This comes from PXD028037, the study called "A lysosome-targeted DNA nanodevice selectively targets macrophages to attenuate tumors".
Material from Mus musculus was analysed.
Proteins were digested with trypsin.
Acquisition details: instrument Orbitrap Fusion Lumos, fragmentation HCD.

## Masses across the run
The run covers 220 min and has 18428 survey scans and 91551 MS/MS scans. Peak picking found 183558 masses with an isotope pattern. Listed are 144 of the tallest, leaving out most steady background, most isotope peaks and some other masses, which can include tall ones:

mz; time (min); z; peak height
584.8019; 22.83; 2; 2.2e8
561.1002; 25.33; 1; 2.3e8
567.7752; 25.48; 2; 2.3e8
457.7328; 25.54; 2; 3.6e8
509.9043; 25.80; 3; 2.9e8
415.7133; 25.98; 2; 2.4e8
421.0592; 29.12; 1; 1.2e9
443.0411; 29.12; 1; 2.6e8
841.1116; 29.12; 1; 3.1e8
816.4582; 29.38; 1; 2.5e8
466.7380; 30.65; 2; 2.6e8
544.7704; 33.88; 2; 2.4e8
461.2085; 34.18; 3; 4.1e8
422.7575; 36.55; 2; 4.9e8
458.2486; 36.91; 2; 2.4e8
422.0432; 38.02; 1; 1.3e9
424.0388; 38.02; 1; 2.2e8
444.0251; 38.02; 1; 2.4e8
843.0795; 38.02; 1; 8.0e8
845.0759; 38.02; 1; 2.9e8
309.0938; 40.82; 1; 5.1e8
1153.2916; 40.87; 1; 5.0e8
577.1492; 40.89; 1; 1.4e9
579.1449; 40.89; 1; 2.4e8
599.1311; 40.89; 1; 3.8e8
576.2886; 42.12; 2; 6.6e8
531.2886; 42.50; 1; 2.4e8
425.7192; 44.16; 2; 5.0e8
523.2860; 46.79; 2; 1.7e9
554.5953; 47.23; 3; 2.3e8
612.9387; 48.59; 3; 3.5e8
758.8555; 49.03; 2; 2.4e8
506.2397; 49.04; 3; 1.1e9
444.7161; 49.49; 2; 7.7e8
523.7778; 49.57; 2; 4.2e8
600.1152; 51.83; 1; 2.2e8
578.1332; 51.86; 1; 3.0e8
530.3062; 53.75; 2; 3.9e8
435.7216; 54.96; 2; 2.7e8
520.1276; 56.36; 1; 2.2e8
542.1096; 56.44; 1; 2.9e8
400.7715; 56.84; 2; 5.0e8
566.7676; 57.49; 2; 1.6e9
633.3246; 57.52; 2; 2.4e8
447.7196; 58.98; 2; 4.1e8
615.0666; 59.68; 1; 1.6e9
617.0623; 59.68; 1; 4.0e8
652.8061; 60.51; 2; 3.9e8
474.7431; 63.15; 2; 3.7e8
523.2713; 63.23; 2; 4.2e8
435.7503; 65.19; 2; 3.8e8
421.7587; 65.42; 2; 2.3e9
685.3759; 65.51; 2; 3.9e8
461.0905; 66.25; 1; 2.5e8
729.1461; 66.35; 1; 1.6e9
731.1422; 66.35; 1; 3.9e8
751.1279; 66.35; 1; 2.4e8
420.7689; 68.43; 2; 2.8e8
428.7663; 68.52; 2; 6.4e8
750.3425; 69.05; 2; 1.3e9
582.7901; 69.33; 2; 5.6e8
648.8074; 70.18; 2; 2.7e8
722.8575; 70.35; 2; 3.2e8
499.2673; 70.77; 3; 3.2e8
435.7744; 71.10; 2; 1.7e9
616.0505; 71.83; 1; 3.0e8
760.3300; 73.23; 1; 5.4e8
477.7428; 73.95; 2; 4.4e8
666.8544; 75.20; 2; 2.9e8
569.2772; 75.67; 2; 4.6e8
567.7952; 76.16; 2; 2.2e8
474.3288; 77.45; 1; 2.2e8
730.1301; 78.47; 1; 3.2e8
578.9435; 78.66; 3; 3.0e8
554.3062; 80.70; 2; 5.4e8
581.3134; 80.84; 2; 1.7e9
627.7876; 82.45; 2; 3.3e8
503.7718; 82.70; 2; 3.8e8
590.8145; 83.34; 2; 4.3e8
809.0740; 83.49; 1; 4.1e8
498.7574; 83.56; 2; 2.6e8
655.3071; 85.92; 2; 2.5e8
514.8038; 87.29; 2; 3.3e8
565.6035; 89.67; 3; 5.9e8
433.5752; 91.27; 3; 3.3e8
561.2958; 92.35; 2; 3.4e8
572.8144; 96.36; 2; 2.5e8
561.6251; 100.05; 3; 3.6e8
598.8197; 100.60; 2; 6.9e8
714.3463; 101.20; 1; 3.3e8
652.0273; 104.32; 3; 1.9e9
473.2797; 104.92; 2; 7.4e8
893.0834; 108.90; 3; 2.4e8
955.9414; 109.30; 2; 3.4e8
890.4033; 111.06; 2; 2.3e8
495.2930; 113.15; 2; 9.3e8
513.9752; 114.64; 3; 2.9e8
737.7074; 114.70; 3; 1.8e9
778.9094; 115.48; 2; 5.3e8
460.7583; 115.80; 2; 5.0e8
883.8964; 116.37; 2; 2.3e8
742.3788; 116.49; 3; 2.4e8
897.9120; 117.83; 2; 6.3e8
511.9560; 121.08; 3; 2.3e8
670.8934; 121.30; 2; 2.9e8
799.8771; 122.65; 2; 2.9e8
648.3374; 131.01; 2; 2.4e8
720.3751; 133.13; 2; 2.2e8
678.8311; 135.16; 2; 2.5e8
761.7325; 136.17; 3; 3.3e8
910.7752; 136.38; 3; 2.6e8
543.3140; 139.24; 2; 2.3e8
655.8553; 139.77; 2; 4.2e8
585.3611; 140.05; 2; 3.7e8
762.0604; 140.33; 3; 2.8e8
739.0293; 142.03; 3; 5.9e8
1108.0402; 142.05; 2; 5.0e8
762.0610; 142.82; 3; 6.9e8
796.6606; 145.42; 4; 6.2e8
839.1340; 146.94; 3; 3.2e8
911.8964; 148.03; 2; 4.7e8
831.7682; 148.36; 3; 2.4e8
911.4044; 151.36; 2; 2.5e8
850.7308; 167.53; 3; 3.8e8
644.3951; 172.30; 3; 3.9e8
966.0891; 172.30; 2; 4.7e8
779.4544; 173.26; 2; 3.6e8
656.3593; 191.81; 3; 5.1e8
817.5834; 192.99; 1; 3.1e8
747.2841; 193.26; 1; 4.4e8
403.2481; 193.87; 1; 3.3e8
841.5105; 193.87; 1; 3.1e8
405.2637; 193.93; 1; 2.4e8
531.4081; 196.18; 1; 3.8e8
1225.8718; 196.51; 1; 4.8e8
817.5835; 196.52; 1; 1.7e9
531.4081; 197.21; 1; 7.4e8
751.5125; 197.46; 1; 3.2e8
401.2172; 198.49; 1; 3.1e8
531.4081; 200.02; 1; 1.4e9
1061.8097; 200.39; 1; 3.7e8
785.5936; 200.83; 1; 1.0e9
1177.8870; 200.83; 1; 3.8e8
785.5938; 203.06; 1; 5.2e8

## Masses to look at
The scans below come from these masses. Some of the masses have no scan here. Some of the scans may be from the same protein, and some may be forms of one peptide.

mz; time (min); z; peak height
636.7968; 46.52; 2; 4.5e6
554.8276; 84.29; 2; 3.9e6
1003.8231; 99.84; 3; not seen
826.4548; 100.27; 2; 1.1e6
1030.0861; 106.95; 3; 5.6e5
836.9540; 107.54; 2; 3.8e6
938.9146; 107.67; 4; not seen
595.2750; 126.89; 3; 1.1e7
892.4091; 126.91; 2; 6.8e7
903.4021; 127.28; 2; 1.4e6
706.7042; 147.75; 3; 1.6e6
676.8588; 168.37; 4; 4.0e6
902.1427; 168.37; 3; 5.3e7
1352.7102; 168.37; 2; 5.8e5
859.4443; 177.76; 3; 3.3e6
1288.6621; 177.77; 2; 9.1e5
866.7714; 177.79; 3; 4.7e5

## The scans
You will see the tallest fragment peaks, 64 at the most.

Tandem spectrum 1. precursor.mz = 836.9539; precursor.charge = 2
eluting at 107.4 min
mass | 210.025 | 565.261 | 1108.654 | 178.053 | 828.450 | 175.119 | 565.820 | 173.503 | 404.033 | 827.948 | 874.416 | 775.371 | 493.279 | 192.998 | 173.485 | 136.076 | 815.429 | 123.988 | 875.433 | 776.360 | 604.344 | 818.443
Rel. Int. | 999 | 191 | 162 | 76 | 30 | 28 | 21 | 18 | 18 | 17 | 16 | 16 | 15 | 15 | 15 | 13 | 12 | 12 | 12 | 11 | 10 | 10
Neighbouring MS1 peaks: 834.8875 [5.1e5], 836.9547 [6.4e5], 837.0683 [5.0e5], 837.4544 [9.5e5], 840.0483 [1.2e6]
Candidate: VAVSADPNVPNVIVTR + a sodium ion in place of a proton (+21.982 Da) (site open) (40%)
Source protein: Rho GDP-dissociation inhibitor 1 (Arhgdia, Q99PT1), if the peptide is right
Fragment matches: y1 +R (175.119); y10 (1108.654); b6 (565.261); b8 +PN (776.360); b9 +V (875.433); precursor-H2O 2+ (827.948); precursor-NH3 2+ (828.450)

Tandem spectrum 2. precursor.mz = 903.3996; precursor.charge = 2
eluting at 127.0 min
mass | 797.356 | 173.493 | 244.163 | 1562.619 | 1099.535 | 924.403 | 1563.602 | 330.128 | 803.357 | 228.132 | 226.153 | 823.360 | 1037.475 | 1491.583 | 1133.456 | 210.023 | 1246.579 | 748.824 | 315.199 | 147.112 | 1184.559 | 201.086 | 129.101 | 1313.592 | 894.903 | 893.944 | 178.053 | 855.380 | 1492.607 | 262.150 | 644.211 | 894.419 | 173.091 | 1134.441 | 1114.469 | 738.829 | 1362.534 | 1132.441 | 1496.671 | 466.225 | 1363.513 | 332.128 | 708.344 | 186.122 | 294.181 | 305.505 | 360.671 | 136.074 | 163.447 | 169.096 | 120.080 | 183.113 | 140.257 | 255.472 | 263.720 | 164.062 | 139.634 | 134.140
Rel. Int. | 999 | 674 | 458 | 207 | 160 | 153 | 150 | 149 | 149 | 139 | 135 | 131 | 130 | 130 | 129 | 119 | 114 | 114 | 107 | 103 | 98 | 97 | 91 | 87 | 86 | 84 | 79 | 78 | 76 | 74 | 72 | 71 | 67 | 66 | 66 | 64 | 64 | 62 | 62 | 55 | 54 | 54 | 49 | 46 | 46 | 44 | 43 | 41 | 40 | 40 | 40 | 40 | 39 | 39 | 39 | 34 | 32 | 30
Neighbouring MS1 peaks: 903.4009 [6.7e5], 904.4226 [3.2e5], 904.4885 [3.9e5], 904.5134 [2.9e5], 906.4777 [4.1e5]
Candidate: AEEYEFLTPMEEAPK plus a sodium ion in place of a proton (+21.982 Da), site not determined (90%)
Source protein: Rho GDP-dissociation inhibitor 1 (Arhgdia, Q99PT1)
Fragment matches: y1 +K (147.112); y2 +P (244.163); y3 +A (315.199); y4 +E(na) (466.225); y7 +PME (823.360); y8 +T (924.403); y9 +L (1037.475); y10 +F (1184.559); y11 +E (1313.592); y12 2+ +Y (738.829); y13 2+ +E (803.357); b2 +AE (201.086); b3 +E (330.128); b12 (1491.583); b13 +A (1562.619); y1-H2O (129.101); y2-H2O (226.153); a2 (173.091); F immonium (120.080); Y immonium (136.074)

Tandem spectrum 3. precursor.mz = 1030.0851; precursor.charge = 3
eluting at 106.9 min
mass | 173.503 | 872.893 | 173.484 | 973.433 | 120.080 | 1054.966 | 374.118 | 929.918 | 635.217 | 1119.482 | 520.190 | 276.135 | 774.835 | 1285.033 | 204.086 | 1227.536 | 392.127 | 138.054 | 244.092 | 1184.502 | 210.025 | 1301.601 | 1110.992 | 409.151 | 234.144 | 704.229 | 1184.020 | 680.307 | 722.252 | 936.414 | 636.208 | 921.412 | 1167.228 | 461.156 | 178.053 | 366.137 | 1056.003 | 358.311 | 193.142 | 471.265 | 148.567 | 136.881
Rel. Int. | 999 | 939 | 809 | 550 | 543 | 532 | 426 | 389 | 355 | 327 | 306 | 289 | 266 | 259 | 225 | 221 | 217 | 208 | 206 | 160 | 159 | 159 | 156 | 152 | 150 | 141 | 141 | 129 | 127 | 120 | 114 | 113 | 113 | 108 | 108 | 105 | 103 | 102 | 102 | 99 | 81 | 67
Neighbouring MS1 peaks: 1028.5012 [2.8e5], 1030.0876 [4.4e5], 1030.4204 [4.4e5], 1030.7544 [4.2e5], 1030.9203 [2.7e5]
Candidate: C(pyrocam)TFQDSEEYSNPVSC(cam)HLDQQSTEESK (70%)
Source protein: Leupaxin (Lpxn, Q99N69), if the peptide is right
Fragment matches: y2 +SK (234.144); y6 (680.307); y8 +QQ (936.414); y11 +HLD (1301.601); y13 2+ +SC(cam) (774.835); y15 2+ +PV (872.893); y16 2+ +N (929.918); y17 2+ +S (973.433); y18 2+ +Y (1054.966); y19 2+ +E (1119.482); y20 2+ +E (1184.020); y21 2+ +S (1227.536); y22 2+ +D (1285.033); b3 +C(pyrocam)TF (392.127); b4 +Q (520.190); b5 +D (635.217); b6 +S (722.252); y16-NH3 2+ (921.412); y19-NH3 2+ (1110.992); b3-H2O (374.118); b6-H2O (704.229); internal QD (244.092); internal FQ (276.135); internal DSEE (461.156); F immonium (120.080)

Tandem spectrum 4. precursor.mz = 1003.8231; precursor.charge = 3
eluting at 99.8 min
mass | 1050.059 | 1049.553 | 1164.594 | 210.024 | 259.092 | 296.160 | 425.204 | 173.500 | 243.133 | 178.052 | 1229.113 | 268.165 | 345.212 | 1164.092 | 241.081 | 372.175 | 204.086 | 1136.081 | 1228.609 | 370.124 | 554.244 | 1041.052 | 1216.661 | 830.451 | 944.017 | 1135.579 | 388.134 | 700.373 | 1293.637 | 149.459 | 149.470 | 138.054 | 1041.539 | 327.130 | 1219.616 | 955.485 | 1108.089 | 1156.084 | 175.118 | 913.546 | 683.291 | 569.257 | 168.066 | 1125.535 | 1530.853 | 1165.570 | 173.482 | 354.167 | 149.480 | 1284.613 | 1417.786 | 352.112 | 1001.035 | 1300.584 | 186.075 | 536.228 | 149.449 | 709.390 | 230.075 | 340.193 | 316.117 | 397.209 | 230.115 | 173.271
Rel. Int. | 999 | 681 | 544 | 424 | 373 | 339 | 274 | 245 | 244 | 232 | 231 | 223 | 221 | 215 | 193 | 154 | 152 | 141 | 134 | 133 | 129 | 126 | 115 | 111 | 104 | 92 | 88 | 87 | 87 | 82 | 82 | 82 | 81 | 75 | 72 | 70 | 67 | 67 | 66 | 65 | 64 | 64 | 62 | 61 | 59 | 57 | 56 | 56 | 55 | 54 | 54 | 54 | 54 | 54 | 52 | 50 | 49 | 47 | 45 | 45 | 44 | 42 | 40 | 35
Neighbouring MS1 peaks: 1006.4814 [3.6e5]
Candidate: (pyro)-QAIEEEGGDPDNIELTVSTDTPNKKPTK (90%)
Source protein: SAFB-like transcription modulator (Sltm, Q8CH25)
Fragment matches: y3 +PTK (345.212); y8 (913.546); y11 +STD (1216.661); y18 2+ (1001.035); y19 2+ +P (1049.553); y21 2+ +GD (1135.579); y22 2+ +G (1164.092); y23 2+ +E (1228.609); b3 +(pyro)-QAI (296.160); b4 +E (425.204); b5 +E (554.244); b6 +E (683.291); y13-NH3 2+ (700.373); y19-NH3 2+ (1041.052); y23-H2O 2+ (1219.616); y24-NH3 2+ (1284.613); b5-H2O (536.228); a3 (268.165); a4 (397.209); internal GGD (230.075); internal PDN (327.130); internal IEE-H2O (354.167); internal EEE-H2O (370.124); internal IEE (372.175); internal EEE (388.134); internal PDNIE (569.257); y19 2+ isotope (1050.059); y21 2+ isotope (1136.081); y22 2+ isotope (1164.594); y23 2+ isotope (1229.113)

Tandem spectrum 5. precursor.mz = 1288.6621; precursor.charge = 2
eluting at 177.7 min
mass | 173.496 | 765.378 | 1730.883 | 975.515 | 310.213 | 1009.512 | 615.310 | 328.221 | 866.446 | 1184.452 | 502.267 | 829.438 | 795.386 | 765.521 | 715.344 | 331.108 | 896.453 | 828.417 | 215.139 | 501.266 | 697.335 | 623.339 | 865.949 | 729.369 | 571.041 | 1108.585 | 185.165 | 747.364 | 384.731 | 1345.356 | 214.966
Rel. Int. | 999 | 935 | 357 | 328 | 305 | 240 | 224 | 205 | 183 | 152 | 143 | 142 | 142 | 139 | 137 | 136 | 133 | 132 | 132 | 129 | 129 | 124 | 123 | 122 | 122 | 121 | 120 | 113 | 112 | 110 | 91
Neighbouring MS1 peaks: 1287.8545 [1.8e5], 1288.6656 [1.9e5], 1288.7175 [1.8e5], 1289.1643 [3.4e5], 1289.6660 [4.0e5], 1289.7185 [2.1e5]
Candidate: LTLVC(cam)STAPGPLELDLTGDLESFK (90%)
Source protein: Rho GDP-dissociation inhibitor 1 (Arhgdia, Q99PT1)
Fragment matches: y5 (623.339); y7 +GD (795.386); y8 +T (896.453); y9 +L (1009.512); y16 (1730.883); y16 2+ (865.949); b2 +LT (215.139); b3 +L (328.221); b3-H2O (310.213); b8-H2O (828.417); y16 2+ isotope (866.446)

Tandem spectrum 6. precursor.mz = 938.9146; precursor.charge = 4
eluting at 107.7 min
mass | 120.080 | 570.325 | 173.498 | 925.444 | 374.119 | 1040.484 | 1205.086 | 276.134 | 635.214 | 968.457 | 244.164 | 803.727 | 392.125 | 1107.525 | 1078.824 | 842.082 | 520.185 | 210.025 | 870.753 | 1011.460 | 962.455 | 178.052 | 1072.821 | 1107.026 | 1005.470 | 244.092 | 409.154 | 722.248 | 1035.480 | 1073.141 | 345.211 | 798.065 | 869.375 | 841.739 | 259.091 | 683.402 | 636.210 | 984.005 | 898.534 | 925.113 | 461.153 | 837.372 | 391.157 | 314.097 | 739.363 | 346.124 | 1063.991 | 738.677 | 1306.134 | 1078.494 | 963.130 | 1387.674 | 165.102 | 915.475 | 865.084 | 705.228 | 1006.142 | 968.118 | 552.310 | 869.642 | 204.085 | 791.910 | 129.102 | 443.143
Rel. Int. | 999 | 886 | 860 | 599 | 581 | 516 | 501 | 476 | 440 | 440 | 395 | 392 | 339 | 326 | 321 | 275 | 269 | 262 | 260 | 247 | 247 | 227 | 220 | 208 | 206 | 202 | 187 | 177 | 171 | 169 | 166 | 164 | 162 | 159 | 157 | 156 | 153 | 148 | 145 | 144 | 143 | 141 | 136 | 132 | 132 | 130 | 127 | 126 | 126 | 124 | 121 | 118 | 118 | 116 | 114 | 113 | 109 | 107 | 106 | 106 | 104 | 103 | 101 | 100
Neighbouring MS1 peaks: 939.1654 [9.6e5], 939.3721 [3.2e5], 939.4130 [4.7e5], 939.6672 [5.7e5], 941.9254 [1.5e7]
Candidate: C(pyrocam)TFQDSEEYSNPVSC(cam)HLDQQSTEESKIPQTPK (40%)
Source protein: Leupaxin (Lpxn, Q99N69), if the peptide is right
Fragment matches: y2 +PK (244.164); y3 +T (345.211); y5 +PQ (570.325); y6 +I (683.402); y8 +SK (898.534); y19 2+ (1107.026); y21 2+ +PV (1205.086); y21 3+ (803.727); y22 3+ +N (841.739); y23 3+ +S (870.753); y24 3+ +Y (925.113); y25 3+ +E (968.118); y28 3+ +DSE (1078.494); b3 +C(pyrocam)TF (392.125); b4 +Q (520.185); b5 +D (635.214); b6 +S (722.248); y1-H2O (129.102); y5-H2O (552.310); y14-H2O 2+ (791.910); b3-H2O (374.119); b6-NH3 (705.228); internal QD (244.092); internal EE (259.091); internal FQ (276.134); internal SEE (346.124); internal DSEE (461.153); F immonium (120.080); y22 3+ isotope (842.082); y28 3+ isotope (1078.824); y19 2+ isotope (1107.525)

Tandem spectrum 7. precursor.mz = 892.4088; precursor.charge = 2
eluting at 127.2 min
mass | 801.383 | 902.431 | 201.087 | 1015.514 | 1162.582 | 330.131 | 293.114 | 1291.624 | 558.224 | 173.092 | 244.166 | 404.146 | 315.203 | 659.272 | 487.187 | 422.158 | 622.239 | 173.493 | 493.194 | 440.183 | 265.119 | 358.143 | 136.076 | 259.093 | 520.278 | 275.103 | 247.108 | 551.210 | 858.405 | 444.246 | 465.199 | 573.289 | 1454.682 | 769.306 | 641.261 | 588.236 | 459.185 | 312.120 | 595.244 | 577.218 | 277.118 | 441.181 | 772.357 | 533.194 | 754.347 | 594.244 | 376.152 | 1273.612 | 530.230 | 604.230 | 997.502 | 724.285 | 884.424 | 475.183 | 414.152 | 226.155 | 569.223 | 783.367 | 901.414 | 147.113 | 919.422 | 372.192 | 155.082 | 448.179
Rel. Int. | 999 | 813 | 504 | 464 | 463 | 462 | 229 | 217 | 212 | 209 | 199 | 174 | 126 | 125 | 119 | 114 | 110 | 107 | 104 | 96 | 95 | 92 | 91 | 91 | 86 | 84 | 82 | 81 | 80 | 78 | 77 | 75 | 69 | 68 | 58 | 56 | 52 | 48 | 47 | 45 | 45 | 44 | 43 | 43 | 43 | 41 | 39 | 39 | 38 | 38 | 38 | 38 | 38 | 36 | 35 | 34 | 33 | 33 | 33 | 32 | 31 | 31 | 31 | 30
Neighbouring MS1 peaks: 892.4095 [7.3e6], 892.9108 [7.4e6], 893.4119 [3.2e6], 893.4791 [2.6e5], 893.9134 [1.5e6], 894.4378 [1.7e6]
Compared with scan 2, this peptide measures about 21.98 Da lighter. The peaks in common include that scan's b2, b3, y1, y2 and y3. Shifted by that mass: scan 2's y4 to 444.246, y7 to 801.383, y8 to 902.431, y9 to 1015.514, y10 to 1162.582.
Candidate: AEEYEFLTPMEEAPK (99%)
Source protein: Rho GDP-dissociation inhibitor 1 (Arhgdia, Q99PT1)
Fragment matches: y1 +K (147.113); y2 +P (244.166); y3 +A (315.203); y4 +E (444.246); y5 +E (573.289); y7 +PM (801.383); y8 +T (902.431); y9 +L (1015.514); y10 +F (1162.582); y11 +E (1291.624); y12 +Y (1454.682); b2 +AE (201.087); b3 +E (330.131); b4 +Y (493.194); b5 +E (622.239); b6 +F (769.306); y2-H2O (226.155); y7-H2O (783.367); y8-H2O (884.424); y9-H2O (997.502); y11-H2O (1273.612); b3-H2O (312.120); b4-H2O (475.183); b5-H2O (604.230); a2 (173.092); a4 (465.199); a5 (594.244); internal EE (259.093); internal EY-CO (265.119); internal EY-H2O (275.103); internal EF (277.118); internal EY (293.114); internal PME (358.143); internal EEY-H2O (404.146); internal EEY (422.158); internal YEF (440.183); internal PMEE (487.187); internal PMEEA (558.224); internal EYEF (569.223); Y immonium (136.076)

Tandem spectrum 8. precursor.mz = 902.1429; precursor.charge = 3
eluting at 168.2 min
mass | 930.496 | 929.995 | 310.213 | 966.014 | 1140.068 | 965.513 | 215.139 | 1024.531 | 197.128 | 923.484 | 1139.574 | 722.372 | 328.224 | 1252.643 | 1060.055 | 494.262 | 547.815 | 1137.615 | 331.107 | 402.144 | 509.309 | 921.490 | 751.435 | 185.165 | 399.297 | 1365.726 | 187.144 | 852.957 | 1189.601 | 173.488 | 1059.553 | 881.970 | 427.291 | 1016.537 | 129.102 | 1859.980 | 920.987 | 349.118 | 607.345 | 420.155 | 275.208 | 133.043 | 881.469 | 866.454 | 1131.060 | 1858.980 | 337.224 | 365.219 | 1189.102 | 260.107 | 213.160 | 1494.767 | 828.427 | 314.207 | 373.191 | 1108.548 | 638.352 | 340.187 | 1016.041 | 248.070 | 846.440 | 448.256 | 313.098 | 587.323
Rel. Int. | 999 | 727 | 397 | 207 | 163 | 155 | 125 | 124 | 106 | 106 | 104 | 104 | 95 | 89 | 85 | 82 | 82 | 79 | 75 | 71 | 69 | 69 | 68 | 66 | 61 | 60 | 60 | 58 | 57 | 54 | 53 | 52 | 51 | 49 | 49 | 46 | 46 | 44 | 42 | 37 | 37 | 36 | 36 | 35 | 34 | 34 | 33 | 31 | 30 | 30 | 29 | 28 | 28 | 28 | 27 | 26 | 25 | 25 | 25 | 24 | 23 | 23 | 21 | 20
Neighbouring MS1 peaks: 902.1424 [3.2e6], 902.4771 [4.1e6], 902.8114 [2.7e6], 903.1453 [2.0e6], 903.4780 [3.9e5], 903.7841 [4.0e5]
Against scan 5, the neutral mass is about 128.10 Da heavier. Recurring here: that scan's b2 and b3. Moved by the same mass: scan 5's y5 to 751.435 (y6 here), y7 to 923.484 (y8 here), y8 to 1024.531 (y9 here), y9 to 1137.615 (y10 here), y16 to 1858.980 (y17 here).
Candidate: LTLVC(cam)STAPGPLELDLTGDLESFKK (99%)
Source protein: Rho GDP-dissociation inhibitor 1 (Arhgdia, Q99PT1)
Fragment matches: y2 +KK (275.208); y4 +SF (509.309); y5 +E (638.352); y6 +L (751.435); y8 +GD (923.484); y9 +T (1024.531); y10 +L (1137.615); y11 +D (1252.643); y12 +L (1365.726); y13 +E (1494.767); y15 2+ +PL (852.957); y16 2+ +G (881.469); y17 +P (1858.980); y17 2+ (929.995); y18 2+ +A (965.513); y19 2+ +T (1016.041); y20 2+ +S (1059.553); y21 2+ +C(cam) (1139.574); y22 2+ +V (1189.102); b2 +LT (215.139); b3 +L (328.224); b4 +V (427.291); b5 +C(cam) (587.323); b8 +STA (846.440); y1-H2O (129.102); y17-H2O 2+ (920.987); y17-NH3 2+ (921.490); y21-NH3 2+ (1131.060); b2-H2O (197.128); b3-H2O (310.213); b8-H2O (828.427); a2 (187.144); a4 (399.297); internal LV-CO (185.165); internal LV (213.160); internal C(cam)S (248.070); internal VC(cam) (260.107); internal TLV (314.207); internal C(cam)ST-H2O (331.107); internal PLE (340.187); internal C(cam)ST (349.118); internal PGPL (365.219); internal LVC(cam) (373.191); internal C(cam)STA (420.155); internal PGPLE (494.262); internal PGPLEL (607.345); C(cam) immonium (133.043); y16 2+ isotope (881.970); y17 2+ isotope (930.496); y18 2+ isotope (966.014); y19 2+ isotope (1016.537); y20 2+ isotope (1060.055); y21 2+ isotope (1140.068); y22 2+ isotope (1189.601); y17 isotope (1859.980)

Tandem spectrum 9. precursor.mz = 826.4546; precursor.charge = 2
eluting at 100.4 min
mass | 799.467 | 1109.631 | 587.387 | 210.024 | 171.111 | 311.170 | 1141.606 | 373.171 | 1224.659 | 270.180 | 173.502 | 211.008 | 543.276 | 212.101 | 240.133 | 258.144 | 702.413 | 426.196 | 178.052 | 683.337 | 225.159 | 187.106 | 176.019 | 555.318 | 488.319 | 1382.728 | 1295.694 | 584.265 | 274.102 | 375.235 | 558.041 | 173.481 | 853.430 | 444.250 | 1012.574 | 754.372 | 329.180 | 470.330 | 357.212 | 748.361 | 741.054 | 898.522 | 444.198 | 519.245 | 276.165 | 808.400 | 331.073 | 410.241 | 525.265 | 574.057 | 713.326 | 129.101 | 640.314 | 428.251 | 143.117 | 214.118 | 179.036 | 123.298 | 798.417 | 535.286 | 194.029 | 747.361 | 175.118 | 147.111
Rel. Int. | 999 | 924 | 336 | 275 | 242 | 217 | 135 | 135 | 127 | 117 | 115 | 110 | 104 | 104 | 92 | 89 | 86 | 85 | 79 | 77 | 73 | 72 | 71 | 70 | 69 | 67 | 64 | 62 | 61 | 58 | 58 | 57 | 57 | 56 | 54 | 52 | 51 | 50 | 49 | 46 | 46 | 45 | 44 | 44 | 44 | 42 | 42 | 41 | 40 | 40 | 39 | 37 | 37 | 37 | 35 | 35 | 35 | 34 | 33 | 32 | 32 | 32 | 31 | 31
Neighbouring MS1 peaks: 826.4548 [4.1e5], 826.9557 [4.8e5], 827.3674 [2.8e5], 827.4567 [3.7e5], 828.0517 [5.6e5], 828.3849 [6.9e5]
Candidate: VAVSADPNVPN(deam)VIVTR (99%)
Source protein: Rho GDP-dissociation inhibitor 1 (Arhgdia, Q99PT1)
Fragment matches: y1 +R (175.118); y2 +T (276.165); y3 +V (375.235); y4 +I (488.319); y5 +V (587.387); y6 +N(deam) (702.413); y7 +P (799.467); y8 +V (898.522); y9 +N (1012.574); y10 +P (1109.631); y10 2+ (555.318); y11 +D (1224.659); y12 +A (1295.694); y13 +S (1382.728); b2 +VA (171.111); b3 +V (270.180); b4 +S (357.212); b5 +A (428.251); b6 +D (543.276); b8 +PN (754.372); b9 +V (853.430); b5-H2O (410.241); b6-H2O (525.265); a2 (143.117); internal VS (187.106); internal PN (212.101); internal NV (214.118); internal AVS-H2O (240.133); internal AVS (258.144); internal SAD (274.102); internal PNV (311.170); internal AVSA (329.180); internal VSAD (373.171); internal DPNV (426.196)

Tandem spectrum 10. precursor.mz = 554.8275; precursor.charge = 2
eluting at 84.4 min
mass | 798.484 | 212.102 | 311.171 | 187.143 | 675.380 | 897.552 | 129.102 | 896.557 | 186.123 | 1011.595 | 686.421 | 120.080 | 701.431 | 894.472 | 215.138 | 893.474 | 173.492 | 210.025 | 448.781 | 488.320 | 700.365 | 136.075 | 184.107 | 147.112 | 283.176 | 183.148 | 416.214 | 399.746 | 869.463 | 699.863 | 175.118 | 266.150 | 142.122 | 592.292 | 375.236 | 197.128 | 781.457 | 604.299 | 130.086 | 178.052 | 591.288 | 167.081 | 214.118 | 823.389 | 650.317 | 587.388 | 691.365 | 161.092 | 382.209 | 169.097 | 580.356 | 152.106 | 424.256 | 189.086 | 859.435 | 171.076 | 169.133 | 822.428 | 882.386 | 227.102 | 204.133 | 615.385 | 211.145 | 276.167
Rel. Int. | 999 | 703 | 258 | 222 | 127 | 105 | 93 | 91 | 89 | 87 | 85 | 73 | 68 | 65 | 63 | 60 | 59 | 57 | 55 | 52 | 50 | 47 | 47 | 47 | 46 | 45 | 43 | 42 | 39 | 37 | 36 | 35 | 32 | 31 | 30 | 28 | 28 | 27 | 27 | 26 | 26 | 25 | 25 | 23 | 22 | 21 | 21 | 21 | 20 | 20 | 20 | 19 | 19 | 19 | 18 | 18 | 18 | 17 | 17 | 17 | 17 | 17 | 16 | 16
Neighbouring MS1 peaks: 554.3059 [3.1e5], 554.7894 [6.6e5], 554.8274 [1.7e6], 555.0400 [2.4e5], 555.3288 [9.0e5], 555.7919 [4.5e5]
Relative to scan 9, this peptide measures about 543.25 Da lighter. Recurring here: that scan's y1, y2, y3, y4 and y5.
Candidate: PNVPNVIVTR (99%)
Source protein: Rho GDP-dissociation inhibitor 1 (Arhgdia, Q99PT1)
Fragment matches: y1 +R (175.118); y2 +T (276.167); y3 +V (375.236); y4 +I (488.320); y5 +V (587.388); y6 +N (701.431); y7 +P (798.484); y7 2+ (399.746); y8 +V (897.552); y9 +N (1011.595); b2 +PN (212.102); b3 +V (311.171); y7-NH3 (781.457); a2 (184.107); a3 (283.176); internal VP-CO (169.133); internal NV-CO (186.123); internal VP (197.128); internal NV (214.118); internal PNVI (424.256)

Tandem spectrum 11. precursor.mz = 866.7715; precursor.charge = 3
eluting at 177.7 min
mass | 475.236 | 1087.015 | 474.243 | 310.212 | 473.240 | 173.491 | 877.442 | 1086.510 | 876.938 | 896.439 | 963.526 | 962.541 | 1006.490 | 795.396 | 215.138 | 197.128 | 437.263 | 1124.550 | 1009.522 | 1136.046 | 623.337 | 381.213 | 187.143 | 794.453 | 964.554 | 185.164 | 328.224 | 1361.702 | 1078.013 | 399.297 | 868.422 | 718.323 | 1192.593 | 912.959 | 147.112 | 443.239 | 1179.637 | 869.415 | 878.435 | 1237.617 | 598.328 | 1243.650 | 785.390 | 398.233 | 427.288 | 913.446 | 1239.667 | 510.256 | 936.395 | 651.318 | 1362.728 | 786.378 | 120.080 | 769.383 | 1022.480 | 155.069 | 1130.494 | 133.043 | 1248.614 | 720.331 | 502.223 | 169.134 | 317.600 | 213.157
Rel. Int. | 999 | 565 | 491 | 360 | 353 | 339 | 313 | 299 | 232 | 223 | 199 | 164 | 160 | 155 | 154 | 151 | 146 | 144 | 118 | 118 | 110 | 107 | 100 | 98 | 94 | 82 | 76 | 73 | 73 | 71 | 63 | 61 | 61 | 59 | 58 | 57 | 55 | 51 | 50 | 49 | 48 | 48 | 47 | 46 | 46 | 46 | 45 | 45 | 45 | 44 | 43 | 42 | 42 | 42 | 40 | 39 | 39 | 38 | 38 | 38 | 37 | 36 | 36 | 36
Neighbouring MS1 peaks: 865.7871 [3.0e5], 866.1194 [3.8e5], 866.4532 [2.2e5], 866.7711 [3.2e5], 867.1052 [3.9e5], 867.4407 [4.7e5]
Compared with scan 5, this peptide measures about 21.98 Da heavier. Shared peaks include that scan's b2, b3, y5, y7, y8 and y9. Moved by the same mass, divided by the ion's charge: scan 5's y16 2+ to 876.938.
Candidate: LTLVC(cam)STAPGPLELDLTGDLESFK + a sodium ion in place of a proton (+21.982 Da) (site open) (90%)
Source protein: Rho GDP-dissociation inhibitor 1 (Arhgdia, Q99PT1)
Fragment matches: y1 +K (147.112); y3 +SF (381.213); y4 +E (510.256); y5 +L (623.337); y7 +GD (795.396); y8 +T (896.439); y9 +L (1009.522); y10 +D (1124.550); y11 +L (1237.617); y16 2+ (876.938); y19 2+ +STA (1006.490); y20 2+ +C(cam) (1086.510); y21 2+ +V (1136.046); y22 2+ +L (1192.593); b2 +LT (215.138); b3 +L (328.224); b4 +V (427.288); b13 (1361.702); y8-H2O (878.435); y16-NH3 2+ (868.422); y20-NH3 2+ (1078.013); b2-H2O (197.128); b3-H2O (310.212); a2 (187.143); a4 (399.297); F immonium (120.080); C(cam) immonium (133.043); y16 2+ isotope (877.442); y20 2+ isotope (1087.015)

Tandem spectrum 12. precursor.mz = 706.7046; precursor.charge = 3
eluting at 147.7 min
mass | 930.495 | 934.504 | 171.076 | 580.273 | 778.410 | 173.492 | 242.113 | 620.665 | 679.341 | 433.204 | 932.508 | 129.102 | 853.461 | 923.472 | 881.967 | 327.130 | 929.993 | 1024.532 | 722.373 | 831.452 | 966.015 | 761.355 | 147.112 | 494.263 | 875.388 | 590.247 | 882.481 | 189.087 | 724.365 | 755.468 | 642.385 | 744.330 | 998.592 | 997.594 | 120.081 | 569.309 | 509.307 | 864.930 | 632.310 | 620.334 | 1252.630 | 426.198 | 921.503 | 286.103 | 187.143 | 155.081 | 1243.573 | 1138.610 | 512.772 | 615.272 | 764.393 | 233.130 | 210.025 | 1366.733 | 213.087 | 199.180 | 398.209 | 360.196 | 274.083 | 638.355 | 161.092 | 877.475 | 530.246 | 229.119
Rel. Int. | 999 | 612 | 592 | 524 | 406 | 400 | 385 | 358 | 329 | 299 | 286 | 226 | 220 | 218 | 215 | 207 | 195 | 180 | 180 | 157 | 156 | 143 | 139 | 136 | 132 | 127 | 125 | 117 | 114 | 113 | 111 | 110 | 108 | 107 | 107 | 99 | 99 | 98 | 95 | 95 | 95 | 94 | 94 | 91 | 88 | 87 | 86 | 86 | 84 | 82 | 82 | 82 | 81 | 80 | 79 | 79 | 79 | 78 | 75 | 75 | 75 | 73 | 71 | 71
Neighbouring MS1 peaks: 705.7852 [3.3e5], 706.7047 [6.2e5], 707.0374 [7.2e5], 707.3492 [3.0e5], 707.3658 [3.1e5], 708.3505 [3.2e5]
Relative to scan 8, the neutral mass is about 586.31 Da lighter. The peaks in common include that scan's y4, y5, y8, y9 and y17 2+.
Candidate: STAPGPLELDLTGDLESFKK (90%)
Source protein: Rho GDP-dissociation inhibitor 1 (Arhgdia, Q99PT1)
Fragment matches: y1 +K (147.112); y4 +SFK (509.307); y5 +E (638.355); y8 +GDL (923.472); y9 +T (1024.532); y9 2+ (512.772); y10 2+ +L (569.309); y17 2+ (929.993); b2 +ST (189.087); b13 (1252.630); y1-H2O (129.102); y5-H2O (620.334); b2-H2O (171.076); b3-H2O (242.113); a2 (161.092); internal PGPLE (494.263); F immonium (120.081)

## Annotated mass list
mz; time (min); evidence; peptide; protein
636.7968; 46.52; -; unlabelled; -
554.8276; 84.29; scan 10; PNVPNVIVTR; Arhgdia
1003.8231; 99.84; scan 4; (pyro)-QAIEEEGGDPDNIELTVSTDTPNKKPTK; Sltm
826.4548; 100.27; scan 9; VAVSADPNVPN(deam)VIVTR; Arhgdia
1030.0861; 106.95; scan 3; C(pyrocam)TFQDSEEYSNPVSC(cam)HLDQQSTEESK (uncertain); Lpxn, if the peptide is right
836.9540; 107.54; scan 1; VAVSADPNVPNVIVTR + a sodium ion in place of a proton (+21.982 Da) (site open) (only a guess); Arhgdia, if the peptide is right
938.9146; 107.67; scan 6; C(pyrocam)TFQDSEEYSNPVSC(cam)HLDQQSTEESKIPQTPK (only a guess); Lpxn, if the peptide is right
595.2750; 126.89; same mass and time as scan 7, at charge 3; AEEYEFLTPMEEAPK; Arhgdia
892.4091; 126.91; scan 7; AEEYEFLTPMEEAPK; Arhgdia
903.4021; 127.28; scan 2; AEEYEFLTPMEEAPK + a sodium ion in place of a proton (+21.982 Da) (site open); Arhgdia
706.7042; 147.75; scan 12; STAPGPLELDLTGDLESFKK; Arhgdia
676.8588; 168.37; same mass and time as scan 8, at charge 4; LTLVC(cam)STAPGPLELDLTGDLESFKK; Arhgdia
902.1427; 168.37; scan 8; LTLVC(cam)STAPGPLELDLTGDLESFKK; Arhgdia
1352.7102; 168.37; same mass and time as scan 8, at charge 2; LTLVC(cam)STAPGPLELDLTGDLESFKK; Arhgdia
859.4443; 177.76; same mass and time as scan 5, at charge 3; LTLVC(cam)STAPGPLELDLTGDLESFK; Arhgdia
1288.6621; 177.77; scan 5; LTLVC(cam)STAPGPLELDLTGDLESFK; Arhgdia
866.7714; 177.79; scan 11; LTLVC(cam)STAPGPLELDLTGDLESFK with a sodium ion in place of a proton (+21.982 Da); the site is not settled; Arhgdia

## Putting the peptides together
- Scans 2, 5, 7, 8, 9, 10, 11 and 12: 6 peptides of Rho GDP-dissociation inhibitor 1 (Arhgdia, Q99PT1). These scans cover residues 59-99 and 153-167 of its 204 residues. Scan 1 may belong here too.